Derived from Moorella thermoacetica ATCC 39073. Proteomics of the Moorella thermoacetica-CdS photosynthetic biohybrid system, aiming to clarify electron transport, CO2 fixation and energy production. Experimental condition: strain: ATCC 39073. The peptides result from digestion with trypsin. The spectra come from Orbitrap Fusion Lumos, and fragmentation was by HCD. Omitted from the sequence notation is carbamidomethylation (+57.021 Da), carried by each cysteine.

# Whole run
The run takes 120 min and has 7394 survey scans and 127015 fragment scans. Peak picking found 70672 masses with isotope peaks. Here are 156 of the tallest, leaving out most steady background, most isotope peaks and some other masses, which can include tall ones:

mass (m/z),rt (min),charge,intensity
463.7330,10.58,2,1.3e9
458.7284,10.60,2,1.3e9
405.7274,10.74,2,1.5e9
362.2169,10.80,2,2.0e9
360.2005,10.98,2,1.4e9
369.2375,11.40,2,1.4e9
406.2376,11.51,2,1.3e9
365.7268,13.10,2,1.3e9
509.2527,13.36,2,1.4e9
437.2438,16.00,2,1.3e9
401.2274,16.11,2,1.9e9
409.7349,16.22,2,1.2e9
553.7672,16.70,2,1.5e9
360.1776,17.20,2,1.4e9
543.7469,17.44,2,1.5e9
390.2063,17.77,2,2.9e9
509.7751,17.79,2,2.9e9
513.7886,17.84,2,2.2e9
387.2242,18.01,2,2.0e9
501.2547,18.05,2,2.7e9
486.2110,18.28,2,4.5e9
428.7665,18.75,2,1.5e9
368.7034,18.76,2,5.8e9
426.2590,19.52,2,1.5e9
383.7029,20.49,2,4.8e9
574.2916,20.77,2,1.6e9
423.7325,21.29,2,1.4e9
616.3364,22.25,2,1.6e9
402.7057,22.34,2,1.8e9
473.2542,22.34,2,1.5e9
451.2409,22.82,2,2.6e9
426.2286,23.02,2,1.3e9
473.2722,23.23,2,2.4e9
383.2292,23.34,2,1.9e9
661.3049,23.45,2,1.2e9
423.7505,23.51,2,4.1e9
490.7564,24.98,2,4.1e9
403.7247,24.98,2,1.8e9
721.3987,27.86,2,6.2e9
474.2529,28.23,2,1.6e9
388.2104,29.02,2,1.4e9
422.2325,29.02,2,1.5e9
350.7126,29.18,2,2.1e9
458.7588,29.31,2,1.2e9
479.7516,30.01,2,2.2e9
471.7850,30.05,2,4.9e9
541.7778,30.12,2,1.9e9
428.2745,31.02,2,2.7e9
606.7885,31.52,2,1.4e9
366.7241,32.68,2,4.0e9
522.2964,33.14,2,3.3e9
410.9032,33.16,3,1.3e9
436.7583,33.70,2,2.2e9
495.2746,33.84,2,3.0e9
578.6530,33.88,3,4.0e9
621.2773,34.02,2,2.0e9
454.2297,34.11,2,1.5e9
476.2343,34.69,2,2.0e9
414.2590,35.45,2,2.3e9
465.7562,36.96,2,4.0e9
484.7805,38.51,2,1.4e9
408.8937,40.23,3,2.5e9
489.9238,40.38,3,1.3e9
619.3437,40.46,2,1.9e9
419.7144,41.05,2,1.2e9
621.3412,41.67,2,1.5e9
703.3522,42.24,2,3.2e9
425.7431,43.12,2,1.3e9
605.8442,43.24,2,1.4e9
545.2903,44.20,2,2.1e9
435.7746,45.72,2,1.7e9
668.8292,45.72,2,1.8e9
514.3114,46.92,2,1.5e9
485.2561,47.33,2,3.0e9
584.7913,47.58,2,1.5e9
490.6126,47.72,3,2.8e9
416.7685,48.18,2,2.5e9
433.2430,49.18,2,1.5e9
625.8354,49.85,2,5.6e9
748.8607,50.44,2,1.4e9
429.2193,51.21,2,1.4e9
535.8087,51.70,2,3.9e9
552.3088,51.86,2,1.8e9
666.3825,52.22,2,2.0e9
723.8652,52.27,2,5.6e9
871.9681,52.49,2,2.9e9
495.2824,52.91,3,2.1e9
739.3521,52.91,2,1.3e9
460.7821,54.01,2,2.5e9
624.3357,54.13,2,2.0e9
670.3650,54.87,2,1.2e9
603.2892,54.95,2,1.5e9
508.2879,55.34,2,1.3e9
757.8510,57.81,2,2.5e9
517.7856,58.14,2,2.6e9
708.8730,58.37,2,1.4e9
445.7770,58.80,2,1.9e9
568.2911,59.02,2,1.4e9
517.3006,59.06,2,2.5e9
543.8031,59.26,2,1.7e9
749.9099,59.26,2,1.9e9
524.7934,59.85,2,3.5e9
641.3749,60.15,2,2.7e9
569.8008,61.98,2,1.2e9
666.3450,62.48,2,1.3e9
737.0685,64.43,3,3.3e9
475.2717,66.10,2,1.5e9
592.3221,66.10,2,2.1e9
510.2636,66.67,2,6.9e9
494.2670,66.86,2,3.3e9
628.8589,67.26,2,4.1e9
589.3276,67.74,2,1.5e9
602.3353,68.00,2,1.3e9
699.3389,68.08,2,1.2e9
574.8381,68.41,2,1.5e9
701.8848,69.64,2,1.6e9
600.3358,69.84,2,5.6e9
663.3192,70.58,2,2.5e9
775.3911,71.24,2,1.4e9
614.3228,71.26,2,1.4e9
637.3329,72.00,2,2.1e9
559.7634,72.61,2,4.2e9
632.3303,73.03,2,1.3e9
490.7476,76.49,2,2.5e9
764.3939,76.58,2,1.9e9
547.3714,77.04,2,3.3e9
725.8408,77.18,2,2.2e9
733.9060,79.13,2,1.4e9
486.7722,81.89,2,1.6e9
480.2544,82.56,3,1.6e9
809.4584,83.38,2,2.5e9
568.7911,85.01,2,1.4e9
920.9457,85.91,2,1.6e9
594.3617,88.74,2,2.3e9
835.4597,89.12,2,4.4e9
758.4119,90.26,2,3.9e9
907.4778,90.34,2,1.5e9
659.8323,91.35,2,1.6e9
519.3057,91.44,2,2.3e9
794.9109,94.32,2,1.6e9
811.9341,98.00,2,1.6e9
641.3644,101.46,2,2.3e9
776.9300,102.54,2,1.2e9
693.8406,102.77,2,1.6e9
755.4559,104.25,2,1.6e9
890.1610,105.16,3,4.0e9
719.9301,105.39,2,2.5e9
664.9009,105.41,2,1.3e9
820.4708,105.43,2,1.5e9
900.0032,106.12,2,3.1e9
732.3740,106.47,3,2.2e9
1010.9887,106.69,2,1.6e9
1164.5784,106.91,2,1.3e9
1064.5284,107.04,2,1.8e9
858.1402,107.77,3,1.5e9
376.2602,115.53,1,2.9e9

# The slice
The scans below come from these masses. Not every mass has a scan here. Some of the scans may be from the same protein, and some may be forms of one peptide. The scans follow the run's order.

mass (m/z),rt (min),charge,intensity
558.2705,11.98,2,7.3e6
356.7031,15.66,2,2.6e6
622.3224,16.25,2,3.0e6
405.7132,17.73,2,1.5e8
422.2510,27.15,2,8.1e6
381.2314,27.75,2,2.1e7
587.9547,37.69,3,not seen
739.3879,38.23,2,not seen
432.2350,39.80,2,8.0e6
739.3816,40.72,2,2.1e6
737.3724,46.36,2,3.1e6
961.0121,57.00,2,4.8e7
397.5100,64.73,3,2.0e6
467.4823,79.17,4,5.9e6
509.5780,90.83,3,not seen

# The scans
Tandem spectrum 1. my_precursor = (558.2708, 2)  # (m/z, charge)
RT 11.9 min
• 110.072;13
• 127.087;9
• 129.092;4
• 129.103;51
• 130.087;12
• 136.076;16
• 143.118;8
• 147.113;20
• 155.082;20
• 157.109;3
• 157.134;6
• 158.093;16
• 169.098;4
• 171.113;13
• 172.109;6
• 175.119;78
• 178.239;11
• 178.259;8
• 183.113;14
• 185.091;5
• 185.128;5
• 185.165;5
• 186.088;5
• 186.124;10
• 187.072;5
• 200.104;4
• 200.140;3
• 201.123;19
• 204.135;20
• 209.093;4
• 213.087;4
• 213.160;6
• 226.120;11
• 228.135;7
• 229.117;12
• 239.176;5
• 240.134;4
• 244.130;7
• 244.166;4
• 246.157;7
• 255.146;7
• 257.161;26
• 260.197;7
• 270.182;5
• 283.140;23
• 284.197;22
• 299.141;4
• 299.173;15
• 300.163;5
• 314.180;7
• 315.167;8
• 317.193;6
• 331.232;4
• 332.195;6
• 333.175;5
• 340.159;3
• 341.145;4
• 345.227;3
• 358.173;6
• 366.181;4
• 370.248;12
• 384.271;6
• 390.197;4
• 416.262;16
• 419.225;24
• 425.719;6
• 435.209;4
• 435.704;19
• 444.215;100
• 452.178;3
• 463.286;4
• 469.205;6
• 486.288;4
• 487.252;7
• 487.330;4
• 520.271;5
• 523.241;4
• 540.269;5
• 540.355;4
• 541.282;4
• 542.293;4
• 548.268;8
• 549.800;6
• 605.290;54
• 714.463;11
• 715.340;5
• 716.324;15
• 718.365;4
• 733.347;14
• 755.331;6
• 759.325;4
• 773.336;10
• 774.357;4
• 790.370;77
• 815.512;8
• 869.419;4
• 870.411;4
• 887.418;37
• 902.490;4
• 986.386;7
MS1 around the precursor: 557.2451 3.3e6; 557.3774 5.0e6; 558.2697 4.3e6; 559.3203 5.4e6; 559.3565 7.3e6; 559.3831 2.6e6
Peak annotations: y1 +K at 147.113 | y2 +G at 204.135 | y3 +Q at 332.195 | y4 +S at 419.225 | y5 +E at 548.268 | y6 +G at 605.290 | y7 +Q at 733.347 | y8 +G at 790.370 | y9 +P at 887.418 | y9++ at 444.215 | b2 +LD at 229.117 | y1-H2O at 129.103 | y1-NH3 at 130.087 | y2-H2O at 186.124 | y3-NH3 at 315.167 | y7-H2O at 715.340 | y7-NH3 at 716.324 | y7-H2O++ at 358.173 | y8-NH3 at 773.336 | y9-H2O at 869.419 | y9-H2O++ at 435.209 | y9-NH3++ at 435.704 | a2 at 201.123 | int(PG-CO) at 127.087 | int(PG) at 155.082 | int(GQ-CO) at 158.093 | int(DP-CO) at 185.091 | int(GQ) at 186.088 | int(GE) at 187.072 | int(DP) at 213.087 | int(PGQ) at 283.140 | int(PGQG) at 340.159 | int(PGQGE) at 469.205
Proposed sequence: LDPGQGESQGK - 99%
From: 4Fe-4S ferredoxin, iron-sulfur binding protein (Moth_0153, Q2RM48)

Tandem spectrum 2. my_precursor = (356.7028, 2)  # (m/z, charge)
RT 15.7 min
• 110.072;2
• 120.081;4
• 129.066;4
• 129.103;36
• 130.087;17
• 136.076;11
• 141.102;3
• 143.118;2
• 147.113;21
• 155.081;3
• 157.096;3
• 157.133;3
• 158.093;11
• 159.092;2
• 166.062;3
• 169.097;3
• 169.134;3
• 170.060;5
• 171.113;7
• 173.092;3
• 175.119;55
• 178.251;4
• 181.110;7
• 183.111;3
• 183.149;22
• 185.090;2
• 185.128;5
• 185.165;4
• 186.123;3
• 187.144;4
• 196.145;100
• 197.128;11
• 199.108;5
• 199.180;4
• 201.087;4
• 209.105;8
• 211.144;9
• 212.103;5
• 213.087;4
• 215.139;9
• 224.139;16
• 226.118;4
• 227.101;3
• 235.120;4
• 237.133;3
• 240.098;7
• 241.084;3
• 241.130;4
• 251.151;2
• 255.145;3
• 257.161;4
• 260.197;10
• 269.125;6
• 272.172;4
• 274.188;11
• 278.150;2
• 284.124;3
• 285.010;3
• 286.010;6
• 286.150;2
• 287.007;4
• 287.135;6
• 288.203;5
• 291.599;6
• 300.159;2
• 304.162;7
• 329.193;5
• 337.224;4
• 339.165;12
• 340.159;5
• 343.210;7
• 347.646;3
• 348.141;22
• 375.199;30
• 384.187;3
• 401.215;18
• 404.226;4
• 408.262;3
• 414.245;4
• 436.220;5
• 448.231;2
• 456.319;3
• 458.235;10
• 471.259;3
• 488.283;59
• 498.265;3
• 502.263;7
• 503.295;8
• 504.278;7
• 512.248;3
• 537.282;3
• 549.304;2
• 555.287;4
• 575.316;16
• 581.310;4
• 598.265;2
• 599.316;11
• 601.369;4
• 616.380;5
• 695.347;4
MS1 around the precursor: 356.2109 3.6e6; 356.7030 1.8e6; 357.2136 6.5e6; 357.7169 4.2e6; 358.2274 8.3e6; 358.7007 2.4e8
Peak annotations: -
Proposed sequence: not identified

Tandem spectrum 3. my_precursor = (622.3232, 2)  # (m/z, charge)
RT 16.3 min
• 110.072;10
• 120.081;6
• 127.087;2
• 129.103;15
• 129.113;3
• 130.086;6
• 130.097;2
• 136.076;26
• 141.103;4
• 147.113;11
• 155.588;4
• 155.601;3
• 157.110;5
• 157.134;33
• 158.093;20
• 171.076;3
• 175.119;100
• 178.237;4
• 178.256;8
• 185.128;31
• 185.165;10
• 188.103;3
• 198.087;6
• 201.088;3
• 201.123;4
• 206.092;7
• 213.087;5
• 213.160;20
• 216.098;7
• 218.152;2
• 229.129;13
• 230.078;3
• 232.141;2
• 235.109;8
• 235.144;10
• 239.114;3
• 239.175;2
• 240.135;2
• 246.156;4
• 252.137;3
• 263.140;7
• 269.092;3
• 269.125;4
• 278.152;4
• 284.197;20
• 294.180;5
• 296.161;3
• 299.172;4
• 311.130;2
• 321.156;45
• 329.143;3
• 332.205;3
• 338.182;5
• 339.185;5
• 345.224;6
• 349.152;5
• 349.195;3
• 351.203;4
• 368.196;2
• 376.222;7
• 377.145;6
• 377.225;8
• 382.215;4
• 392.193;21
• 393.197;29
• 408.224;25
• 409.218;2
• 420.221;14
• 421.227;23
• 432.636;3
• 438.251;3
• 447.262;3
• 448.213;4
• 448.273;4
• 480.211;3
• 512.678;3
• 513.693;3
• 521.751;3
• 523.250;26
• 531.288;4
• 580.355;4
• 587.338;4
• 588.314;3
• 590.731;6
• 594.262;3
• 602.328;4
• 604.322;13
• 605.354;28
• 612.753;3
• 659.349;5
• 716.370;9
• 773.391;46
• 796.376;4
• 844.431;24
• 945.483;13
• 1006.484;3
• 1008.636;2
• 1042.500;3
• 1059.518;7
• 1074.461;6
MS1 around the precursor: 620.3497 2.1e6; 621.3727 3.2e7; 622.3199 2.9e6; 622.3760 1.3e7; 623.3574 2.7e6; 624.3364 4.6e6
Peak annotations: -
Proposed sequence: unassigned

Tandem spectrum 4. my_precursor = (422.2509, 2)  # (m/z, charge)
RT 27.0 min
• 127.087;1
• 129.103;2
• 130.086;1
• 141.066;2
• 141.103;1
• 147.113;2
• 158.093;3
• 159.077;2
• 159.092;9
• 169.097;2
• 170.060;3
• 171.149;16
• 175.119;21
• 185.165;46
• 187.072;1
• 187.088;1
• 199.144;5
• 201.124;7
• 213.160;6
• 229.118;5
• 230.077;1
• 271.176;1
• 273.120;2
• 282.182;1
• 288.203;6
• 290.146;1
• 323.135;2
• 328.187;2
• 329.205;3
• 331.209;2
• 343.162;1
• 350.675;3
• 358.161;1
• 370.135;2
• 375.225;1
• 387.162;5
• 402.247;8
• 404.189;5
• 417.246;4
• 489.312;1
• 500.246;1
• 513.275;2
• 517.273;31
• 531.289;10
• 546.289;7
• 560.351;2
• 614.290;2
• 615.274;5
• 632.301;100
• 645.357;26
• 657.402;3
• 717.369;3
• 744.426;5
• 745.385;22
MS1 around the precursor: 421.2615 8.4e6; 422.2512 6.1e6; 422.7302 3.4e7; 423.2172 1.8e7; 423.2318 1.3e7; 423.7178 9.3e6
Peak annotations: y1 +R at 175.119 | y2 +I at 288.203 | y3 +E at 417.246 | y4 +E at 546.289 | y5 +V at 645.357 | y6 +V at 744.426 | b2 +VV at 199.144 | y1-NH3 at 158.093 | y2-NH3 at 271.176 | a2 at 171.149 | int(VEE) at 358.161
Proposed sequence: VVVEEIR - 99%
From: 4Fe-4S ferredoxin, iron-sulfur binding protein (Moth_0153, Q2RM48)
Apparently also in the isolation window: VIDLNDR (2+), giving b2 at 213.160 | y2 at 290.146 | b3 at 328.187 | y3 at 404.189 | y4 at 517.273 | y5 at 632.301 | y6 at 745.385

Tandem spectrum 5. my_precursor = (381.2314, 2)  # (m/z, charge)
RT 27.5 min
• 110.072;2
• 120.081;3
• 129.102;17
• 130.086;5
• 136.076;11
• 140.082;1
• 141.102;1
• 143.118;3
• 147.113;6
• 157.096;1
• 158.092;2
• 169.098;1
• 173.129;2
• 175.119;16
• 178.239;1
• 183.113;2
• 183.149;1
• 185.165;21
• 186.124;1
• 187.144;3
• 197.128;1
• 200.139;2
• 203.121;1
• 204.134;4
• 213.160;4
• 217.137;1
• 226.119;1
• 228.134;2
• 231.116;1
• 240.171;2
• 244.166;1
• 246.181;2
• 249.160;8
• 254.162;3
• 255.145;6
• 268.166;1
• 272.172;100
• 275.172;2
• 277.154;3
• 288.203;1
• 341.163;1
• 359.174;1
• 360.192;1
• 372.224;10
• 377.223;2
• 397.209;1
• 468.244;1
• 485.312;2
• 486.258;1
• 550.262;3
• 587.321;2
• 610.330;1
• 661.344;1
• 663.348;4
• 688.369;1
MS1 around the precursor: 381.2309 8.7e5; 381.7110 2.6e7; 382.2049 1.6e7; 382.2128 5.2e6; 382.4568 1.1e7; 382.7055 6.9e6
Peak annotations: y1 +K at 147.113 | y2 +G at 204.134 | y3 +A at 275.172 | y4 +P at 372.224 | y5 +I at 485.312 | b2 +IY at 277.154 | y1-H2O at 129.102 | y1-NH3 at 130.086 | y2-H2O at 186.124 | a2 at 249.160 | imm Y at 136.076
Proposed sequence: IYIPAGK - 99%
From: 4Fe-4S ferredoxin, iron-sulfur binding protein (Moth_0153, Q2RM48)

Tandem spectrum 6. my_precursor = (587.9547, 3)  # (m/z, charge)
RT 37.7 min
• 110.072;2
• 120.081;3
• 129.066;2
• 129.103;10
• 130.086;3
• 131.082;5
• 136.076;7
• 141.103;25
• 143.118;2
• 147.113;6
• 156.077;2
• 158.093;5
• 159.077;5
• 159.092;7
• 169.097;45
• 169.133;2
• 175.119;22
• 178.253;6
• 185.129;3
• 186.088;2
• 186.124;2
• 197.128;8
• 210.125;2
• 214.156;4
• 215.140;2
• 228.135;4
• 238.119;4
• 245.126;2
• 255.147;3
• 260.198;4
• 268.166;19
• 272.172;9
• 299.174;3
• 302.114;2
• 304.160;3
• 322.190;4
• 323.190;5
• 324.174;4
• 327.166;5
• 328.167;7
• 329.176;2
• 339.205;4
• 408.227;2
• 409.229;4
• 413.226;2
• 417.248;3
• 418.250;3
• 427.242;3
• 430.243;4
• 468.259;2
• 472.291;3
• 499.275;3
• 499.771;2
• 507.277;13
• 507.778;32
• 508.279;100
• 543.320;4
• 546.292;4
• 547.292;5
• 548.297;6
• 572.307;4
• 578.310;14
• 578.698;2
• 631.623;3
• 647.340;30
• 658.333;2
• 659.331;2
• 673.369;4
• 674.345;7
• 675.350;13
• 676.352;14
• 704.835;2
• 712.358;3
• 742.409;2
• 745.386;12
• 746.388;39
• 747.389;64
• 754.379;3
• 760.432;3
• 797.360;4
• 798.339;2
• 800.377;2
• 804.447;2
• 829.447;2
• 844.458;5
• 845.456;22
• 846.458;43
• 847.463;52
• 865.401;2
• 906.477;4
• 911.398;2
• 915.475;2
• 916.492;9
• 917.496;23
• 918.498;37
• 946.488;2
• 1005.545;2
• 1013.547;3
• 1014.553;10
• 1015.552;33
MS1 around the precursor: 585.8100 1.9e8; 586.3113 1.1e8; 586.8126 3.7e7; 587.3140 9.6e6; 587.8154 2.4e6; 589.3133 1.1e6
Peak annotations: y1 +R at 175.119 | y3 +TH at 413.226 | y5 +PH at 647.340 | y5++ at 324.174 | y6 +I at 760.432 | y7 +W at 946.488 | y1-NH3 at 158.093 | y6-H2O at 742.409 | b7-NH3 at 798.339 | a2 at 214.156 | imm H at 110.072 | imm W at 159.092
Proposed sequence: QINETNDWIPHTHR selected as M+1 - 30%
From: 4Fe-4S ferredoxin, iron-sulfur binding protein (Moth_0153, Q2RM48), if the peptide is right

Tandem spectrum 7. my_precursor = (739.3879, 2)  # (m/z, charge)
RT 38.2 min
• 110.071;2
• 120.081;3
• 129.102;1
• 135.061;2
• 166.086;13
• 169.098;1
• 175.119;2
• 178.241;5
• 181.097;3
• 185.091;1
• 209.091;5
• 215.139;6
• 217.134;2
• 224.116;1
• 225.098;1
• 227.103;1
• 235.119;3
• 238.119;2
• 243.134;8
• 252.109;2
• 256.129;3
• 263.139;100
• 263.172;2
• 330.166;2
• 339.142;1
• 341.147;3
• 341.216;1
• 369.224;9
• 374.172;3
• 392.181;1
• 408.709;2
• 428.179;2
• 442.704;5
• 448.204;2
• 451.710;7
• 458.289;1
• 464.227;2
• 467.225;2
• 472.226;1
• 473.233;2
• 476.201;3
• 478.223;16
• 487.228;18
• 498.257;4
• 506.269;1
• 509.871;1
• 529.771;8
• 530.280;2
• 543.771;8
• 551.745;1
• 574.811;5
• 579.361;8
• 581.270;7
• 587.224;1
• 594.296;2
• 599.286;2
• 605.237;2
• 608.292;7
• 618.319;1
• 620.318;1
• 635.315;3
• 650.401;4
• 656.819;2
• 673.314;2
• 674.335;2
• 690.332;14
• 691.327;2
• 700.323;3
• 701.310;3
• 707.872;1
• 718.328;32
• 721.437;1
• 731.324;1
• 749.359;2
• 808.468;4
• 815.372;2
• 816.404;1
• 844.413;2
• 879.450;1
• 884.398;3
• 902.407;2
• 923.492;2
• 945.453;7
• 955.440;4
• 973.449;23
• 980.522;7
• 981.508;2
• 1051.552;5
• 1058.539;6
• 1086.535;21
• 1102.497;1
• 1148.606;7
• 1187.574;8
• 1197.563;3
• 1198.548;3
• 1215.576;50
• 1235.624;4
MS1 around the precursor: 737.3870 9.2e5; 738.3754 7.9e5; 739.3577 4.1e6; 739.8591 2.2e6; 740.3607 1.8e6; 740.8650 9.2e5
Peak annotations: y1 +R at 175.119 | y3 +PP at 369.224 | y5 +PI at 579.361 | y6 +A at 650.401 | y7 +A at 721.437 | y8 +S at 808.468 | y9 +D at 923.492 | y10 +G at 980.522 | y11 +A at 1051.552 | y12 +P at 1148.606 | y12++ at 574.811 | y13 +S at 1235.624 | y13++ at 618.319 | b2 +LE at 243.134 | b3 +S at 330.166 | b5 +PA at 498.257 | y14-NH3++ at 674.335 | a2 at 215.139
Proposed sequence: LESPAGDSAAPIPPR - 90%
From: 4Fe-4S ferredoxin, iron-sulfur binding protein (Moth_0153, Q2RM48)

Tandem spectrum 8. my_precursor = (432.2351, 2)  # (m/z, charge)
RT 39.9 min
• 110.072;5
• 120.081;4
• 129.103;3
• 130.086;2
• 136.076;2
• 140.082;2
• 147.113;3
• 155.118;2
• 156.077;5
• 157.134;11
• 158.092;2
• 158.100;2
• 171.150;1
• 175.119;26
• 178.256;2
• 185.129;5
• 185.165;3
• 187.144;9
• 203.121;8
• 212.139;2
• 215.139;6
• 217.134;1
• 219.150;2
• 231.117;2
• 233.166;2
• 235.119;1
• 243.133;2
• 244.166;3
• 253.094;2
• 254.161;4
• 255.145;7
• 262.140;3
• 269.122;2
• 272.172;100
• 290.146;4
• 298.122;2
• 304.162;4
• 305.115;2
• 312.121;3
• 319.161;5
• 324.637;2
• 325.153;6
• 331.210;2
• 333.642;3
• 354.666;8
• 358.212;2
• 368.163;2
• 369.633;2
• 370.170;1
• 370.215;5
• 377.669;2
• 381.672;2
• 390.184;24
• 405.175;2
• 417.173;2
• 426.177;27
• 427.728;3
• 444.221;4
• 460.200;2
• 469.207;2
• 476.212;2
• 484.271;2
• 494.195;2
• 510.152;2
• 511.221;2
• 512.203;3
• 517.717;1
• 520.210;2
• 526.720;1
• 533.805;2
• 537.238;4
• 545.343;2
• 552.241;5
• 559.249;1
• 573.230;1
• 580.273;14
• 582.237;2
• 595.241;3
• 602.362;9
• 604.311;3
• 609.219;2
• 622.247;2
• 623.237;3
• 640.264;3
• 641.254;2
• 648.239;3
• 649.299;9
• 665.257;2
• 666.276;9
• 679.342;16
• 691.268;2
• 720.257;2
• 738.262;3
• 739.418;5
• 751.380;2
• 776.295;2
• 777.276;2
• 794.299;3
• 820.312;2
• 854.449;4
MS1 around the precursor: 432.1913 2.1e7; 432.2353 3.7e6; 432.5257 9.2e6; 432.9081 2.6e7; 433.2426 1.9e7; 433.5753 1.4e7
Peak annotations: y1 +R at 175.119 | y2 +E at 304.162 | y4 +FE at 580.273 | y5 +V at 679.342 | b2 +AL at 185.129 | y1-NH3 at 158.092 | a2 at 157.134 | imm F at 120.081
Proposed sequence: ALVFEER - 85%
From: 4Fe-4S ferredoxin, iron-sulfur binding protein (Moth_1291, Q2RIY4)
Apparently also in the isolation window: MVVIDHGGLVTR (3+), giving b2 at 231.117 | y5 at 545.343 | y6 at 602.362 | y7 at 739.418 | y8 at 854.449

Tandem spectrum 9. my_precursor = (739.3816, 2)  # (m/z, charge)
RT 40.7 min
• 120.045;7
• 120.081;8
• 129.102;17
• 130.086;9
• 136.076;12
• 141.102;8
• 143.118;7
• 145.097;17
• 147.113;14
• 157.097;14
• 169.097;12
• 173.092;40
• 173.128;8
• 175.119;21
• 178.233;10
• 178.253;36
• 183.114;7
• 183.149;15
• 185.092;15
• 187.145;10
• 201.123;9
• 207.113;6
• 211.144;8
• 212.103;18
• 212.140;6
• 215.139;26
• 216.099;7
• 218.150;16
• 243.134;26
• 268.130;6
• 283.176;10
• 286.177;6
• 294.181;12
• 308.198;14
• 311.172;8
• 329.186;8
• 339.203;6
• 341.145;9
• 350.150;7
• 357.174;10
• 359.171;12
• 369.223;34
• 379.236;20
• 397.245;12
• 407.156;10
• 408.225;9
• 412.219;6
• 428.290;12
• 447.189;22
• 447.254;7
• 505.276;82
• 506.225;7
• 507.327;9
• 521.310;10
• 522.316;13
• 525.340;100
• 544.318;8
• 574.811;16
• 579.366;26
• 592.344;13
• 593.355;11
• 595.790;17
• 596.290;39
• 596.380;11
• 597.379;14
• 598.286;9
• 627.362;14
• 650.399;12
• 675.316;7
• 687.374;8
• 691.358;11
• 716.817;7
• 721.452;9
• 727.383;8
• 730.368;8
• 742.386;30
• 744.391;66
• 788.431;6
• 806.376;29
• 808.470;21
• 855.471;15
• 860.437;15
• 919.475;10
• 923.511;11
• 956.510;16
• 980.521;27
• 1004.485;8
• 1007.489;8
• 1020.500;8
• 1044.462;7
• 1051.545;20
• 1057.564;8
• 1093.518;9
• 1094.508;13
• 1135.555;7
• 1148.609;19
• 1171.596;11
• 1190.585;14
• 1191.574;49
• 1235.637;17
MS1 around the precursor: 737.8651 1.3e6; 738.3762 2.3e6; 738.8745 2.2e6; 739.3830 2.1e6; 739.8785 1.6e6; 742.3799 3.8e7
Same precursor as scan 7, but 2 min later. The peaks in common include scan 7's y6, y8, y9, y10, y11, y12, y12++ and y13.
Peak annotations: y1 +R at 175.119 | y3 +PP at 369.223 | y5 +PI at 579.366 | y6 +A at 650.399 | y8 +SA at 808.470 | y9 +D at 923.511 | y10 +G at 980.521 | y11 +A at 1051.545 | y12 +P at 1148.609 | y12++ at 574.811 | y13 +S at 1235.637 | b2 +LE at 243.134 | a2 at 215.139 | precursor-H2O++ at 730.368
Proposed sequence: LESPAGDSAAPIPPR - 90%
From: 4Fe-4S ferredoxin, iron-sulfur binding protein (Moth_0153, Q2RM48)

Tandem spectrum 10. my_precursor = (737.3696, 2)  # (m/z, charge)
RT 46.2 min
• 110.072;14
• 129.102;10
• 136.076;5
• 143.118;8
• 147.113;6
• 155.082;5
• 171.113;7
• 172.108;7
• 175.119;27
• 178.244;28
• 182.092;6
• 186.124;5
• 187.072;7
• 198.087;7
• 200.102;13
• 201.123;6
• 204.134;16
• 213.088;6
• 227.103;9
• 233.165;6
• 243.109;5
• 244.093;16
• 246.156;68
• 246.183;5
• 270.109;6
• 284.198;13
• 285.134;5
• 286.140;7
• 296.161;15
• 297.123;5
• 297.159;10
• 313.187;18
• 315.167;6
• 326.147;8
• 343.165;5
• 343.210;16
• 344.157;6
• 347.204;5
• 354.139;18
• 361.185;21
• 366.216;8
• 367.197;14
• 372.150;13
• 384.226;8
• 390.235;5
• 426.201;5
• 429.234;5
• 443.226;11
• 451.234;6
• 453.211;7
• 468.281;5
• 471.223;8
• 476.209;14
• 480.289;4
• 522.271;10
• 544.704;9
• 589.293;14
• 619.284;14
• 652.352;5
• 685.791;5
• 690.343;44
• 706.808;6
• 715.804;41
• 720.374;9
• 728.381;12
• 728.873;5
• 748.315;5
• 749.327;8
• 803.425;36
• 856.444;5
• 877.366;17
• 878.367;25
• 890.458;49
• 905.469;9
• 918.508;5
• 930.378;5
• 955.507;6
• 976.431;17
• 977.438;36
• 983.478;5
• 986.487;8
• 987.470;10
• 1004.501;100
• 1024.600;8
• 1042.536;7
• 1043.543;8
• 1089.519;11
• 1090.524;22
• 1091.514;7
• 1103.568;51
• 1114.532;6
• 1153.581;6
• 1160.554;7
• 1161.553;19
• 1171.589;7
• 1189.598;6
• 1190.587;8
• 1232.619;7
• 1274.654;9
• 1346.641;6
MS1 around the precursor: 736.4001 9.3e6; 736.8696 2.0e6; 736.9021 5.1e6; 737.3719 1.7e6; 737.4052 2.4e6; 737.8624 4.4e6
Peak annotations: y1 +R at 175.119 | y2 +A at 246.156 | y3 +D at 361.185 | y4 +D at 476.209 | y5 +L at 589.293 | y6 +T at 690.343 | y7 +L at 803.425 | y8 +S at 890.458 | y9 +N at 1004.501 | y10 +V at 1103.568 | b4 at 243.109 | y3-NH3 at 344.157 | y9-H2O at 986.487 | y9-NH3 at 987.470 | b5-NH3 at 354.139 | b6-NH3 at 453.211 | int(NSL) at 315.167
Proposed sequence: GAGGQVNSLTLDDAR - 99%
From: Macrolide export ATP-binding/permease protein MacB (macB_2, A0A1J5NF90, Neomoorella thermoacetica)
Apparently also in the isolation window: QALALVEEGSNDAR (2+), giving b2 at 200.102 | b3 at 313.187 | b4 at 384.226 | y8 at 877.366 | y9 at 976.431 | y10 at 1089.519 | y11 at 1160.554

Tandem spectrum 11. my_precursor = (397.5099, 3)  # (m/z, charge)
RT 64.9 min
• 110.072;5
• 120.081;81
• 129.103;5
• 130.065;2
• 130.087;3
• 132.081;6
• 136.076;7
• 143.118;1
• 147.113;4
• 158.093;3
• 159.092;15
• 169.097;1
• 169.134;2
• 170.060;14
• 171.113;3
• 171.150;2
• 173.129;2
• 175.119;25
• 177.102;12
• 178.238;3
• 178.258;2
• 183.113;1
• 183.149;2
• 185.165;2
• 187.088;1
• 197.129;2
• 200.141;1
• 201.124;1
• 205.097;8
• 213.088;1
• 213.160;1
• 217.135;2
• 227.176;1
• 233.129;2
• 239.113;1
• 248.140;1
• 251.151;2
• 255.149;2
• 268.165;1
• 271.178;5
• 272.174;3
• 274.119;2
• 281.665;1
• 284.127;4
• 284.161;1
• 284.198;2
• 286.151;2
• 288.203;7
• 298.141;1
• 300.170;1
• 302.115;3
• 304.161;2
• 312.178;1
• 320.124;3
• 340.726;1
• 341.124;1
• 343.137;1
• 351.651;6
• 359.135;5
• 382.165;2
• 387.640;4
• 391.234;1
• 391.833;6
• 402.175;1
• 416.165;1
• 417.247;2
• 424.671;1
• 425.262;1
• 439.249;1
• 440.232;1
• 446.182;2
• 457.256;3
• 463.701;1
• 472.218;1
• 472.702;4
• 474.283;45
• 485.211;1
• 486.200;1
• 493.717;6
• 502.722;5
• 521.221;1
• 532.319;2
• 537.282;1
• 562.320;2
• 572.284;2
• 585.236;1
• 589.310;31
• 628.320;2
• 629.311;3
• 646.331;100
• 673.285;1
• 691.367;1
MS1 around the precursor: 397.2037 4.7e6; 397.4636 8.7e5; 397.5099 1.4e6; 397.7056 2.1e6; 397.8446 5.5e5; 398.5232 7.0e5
Peak annotations: -
Proposed sequence: no reliable match

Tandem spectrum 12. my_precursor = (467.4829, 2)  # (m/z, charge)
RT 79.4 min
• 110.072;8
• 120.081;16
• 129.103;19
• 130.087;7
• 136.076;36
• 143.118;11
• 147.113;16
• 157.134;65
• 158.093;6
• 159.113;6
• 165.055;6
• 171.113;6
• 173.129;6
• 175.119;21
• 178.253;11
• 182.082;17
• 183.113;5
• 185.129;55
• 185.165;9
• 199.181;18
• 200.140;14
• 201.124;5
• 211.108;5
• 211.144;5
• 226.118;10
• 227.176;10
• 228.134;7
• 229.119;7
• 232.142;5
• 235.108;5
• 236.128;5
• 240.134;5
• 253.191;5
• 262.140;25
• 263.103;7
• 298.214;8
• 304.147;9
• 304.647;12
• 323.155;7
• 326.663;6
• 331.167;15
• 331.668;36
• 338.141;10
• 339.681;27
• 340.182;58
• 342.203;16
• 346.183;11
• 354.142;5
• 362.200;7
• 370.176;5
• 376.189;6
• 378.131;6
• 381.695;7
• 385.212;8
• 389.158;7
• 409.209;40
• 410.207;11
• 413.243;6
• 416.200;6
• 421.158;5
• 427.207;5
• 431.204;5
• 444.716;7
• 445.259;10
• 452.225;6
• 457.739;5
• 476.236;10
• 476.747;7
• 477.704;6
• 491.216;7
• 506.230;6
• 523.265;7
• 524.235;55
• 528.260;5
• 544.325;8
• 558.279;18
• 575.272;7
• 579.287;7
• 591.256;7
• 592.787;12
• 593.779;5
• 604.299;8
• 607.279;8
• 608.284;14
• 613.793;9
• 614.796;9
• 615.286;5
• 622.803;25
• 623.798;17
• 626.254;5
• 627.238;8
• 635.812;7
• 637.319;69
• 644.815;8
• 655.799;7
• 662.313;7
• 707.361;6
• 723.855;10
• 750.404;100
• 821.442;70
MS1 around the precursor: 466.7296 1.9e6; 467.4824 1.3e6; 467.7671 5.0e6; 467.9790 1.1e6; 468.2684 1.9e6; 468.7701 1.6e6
Peak annotations: -
Proposed sequence: unidentified

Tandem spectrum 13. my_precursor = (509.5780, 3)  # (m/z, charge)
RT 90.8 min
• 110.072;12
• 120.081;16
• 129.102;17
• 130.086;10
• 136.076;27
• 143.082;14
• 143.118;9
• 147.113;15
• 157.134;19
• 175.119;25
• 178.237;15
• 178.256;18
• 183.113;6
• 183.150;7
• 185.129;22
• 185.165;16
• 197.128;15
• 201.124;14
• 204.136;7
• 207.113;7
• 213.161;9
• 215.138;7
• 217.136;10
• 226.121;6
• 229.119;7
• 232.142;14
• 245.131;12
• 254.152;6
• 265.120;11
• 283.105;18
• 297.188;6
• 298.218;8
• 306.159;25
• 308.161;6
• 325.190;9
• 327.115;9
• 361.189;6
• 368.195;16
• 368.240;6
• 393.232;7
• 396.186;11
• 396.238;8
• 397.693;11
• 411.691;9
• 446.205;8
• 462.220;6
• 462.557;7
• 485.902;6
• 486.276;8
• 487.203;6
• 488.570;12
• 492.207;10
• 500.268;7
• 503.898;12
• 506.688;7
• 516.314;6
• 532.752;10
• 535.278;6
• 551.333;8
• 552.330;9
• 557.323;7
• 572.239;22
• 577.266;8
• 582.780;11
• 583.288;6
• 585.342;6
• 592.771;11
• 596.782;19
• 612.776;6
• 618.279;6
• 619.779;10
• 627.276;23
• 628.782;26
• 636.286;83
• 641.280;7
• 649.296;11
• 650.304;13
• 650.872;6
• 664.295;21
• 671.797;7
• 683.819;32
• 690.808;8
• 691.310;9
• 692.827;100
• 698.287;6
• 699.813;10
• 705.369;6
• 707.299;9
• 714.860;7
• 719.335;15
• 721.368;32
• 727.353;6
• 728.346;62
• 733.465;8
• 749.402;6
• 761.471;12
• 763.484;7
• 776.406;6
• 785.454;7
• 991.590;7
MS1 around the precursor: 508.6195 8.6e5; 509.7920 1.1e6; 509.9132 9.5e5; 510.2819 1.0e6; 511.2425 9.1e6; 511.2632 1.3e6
Peak annotations: -
Proposed sequence: not identified

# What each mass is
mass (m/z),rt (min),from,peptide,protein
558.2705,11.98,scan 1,LDPGQGESQGK,"4Fe-4S ferredoxin, iron-sulfur binding protein (Q2RM48)"
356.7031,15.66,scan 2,unknown,-
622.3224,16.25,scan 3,unknown,-
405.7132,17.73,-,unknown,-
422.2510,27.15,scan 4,VVVEEIR,"4Fe-4S ferredoxin, iron-sulfur binding protein (Q2RM48)"
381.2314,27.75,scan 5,IYIPAGK,"4Fe-4S ferredoxin, iron-sulfur binding protein (Q2RM48)"
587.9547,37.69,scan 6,QINETNDWIPHTHR selected as M+1 (only a guess),"4Fe-4S ferredoxin, iron-sulfur binding protein (Q2RM48), if the peptide is right"
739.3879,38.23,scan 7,LESPAGDSAAPIPPR,"4Fe-4S ferredoxin, iron-sulfur binding protein (Q2RM48)"
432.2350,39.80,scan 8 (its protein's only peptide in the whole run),ALVFEER,"4Fe-4S ferredoxin, iron-sulfur binding protein (Q2RIY4) (rests on one peptide)"
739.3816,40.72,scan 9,LESPAGDSAAPIPPR,"4Fe-4S ferredoxin, iron-sulfur binding protein (Q2RM48)"
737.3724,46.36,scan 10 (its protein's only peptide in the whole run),GAGGQVNSLTLDDAR,Macrolide export ATP-binding/permease protein MacB (A0A1J5NF90) (rests on one peptide)
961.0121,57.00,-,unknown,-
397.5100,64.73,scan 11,unknown,-
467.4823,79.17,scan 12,unknown,-
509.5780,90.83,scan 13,unknown,-

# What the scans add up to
- Scans 1, 4, 5, 7 and 9: 4 peptides of 4Fe-4S ferredoxin, iron-sulfur binding protein (Moth_0153, Q2RM48). These scans cover residues 6-12, 32-38, 88-98 and 102-116 of its 251 residues. Scan 6 may belong here too.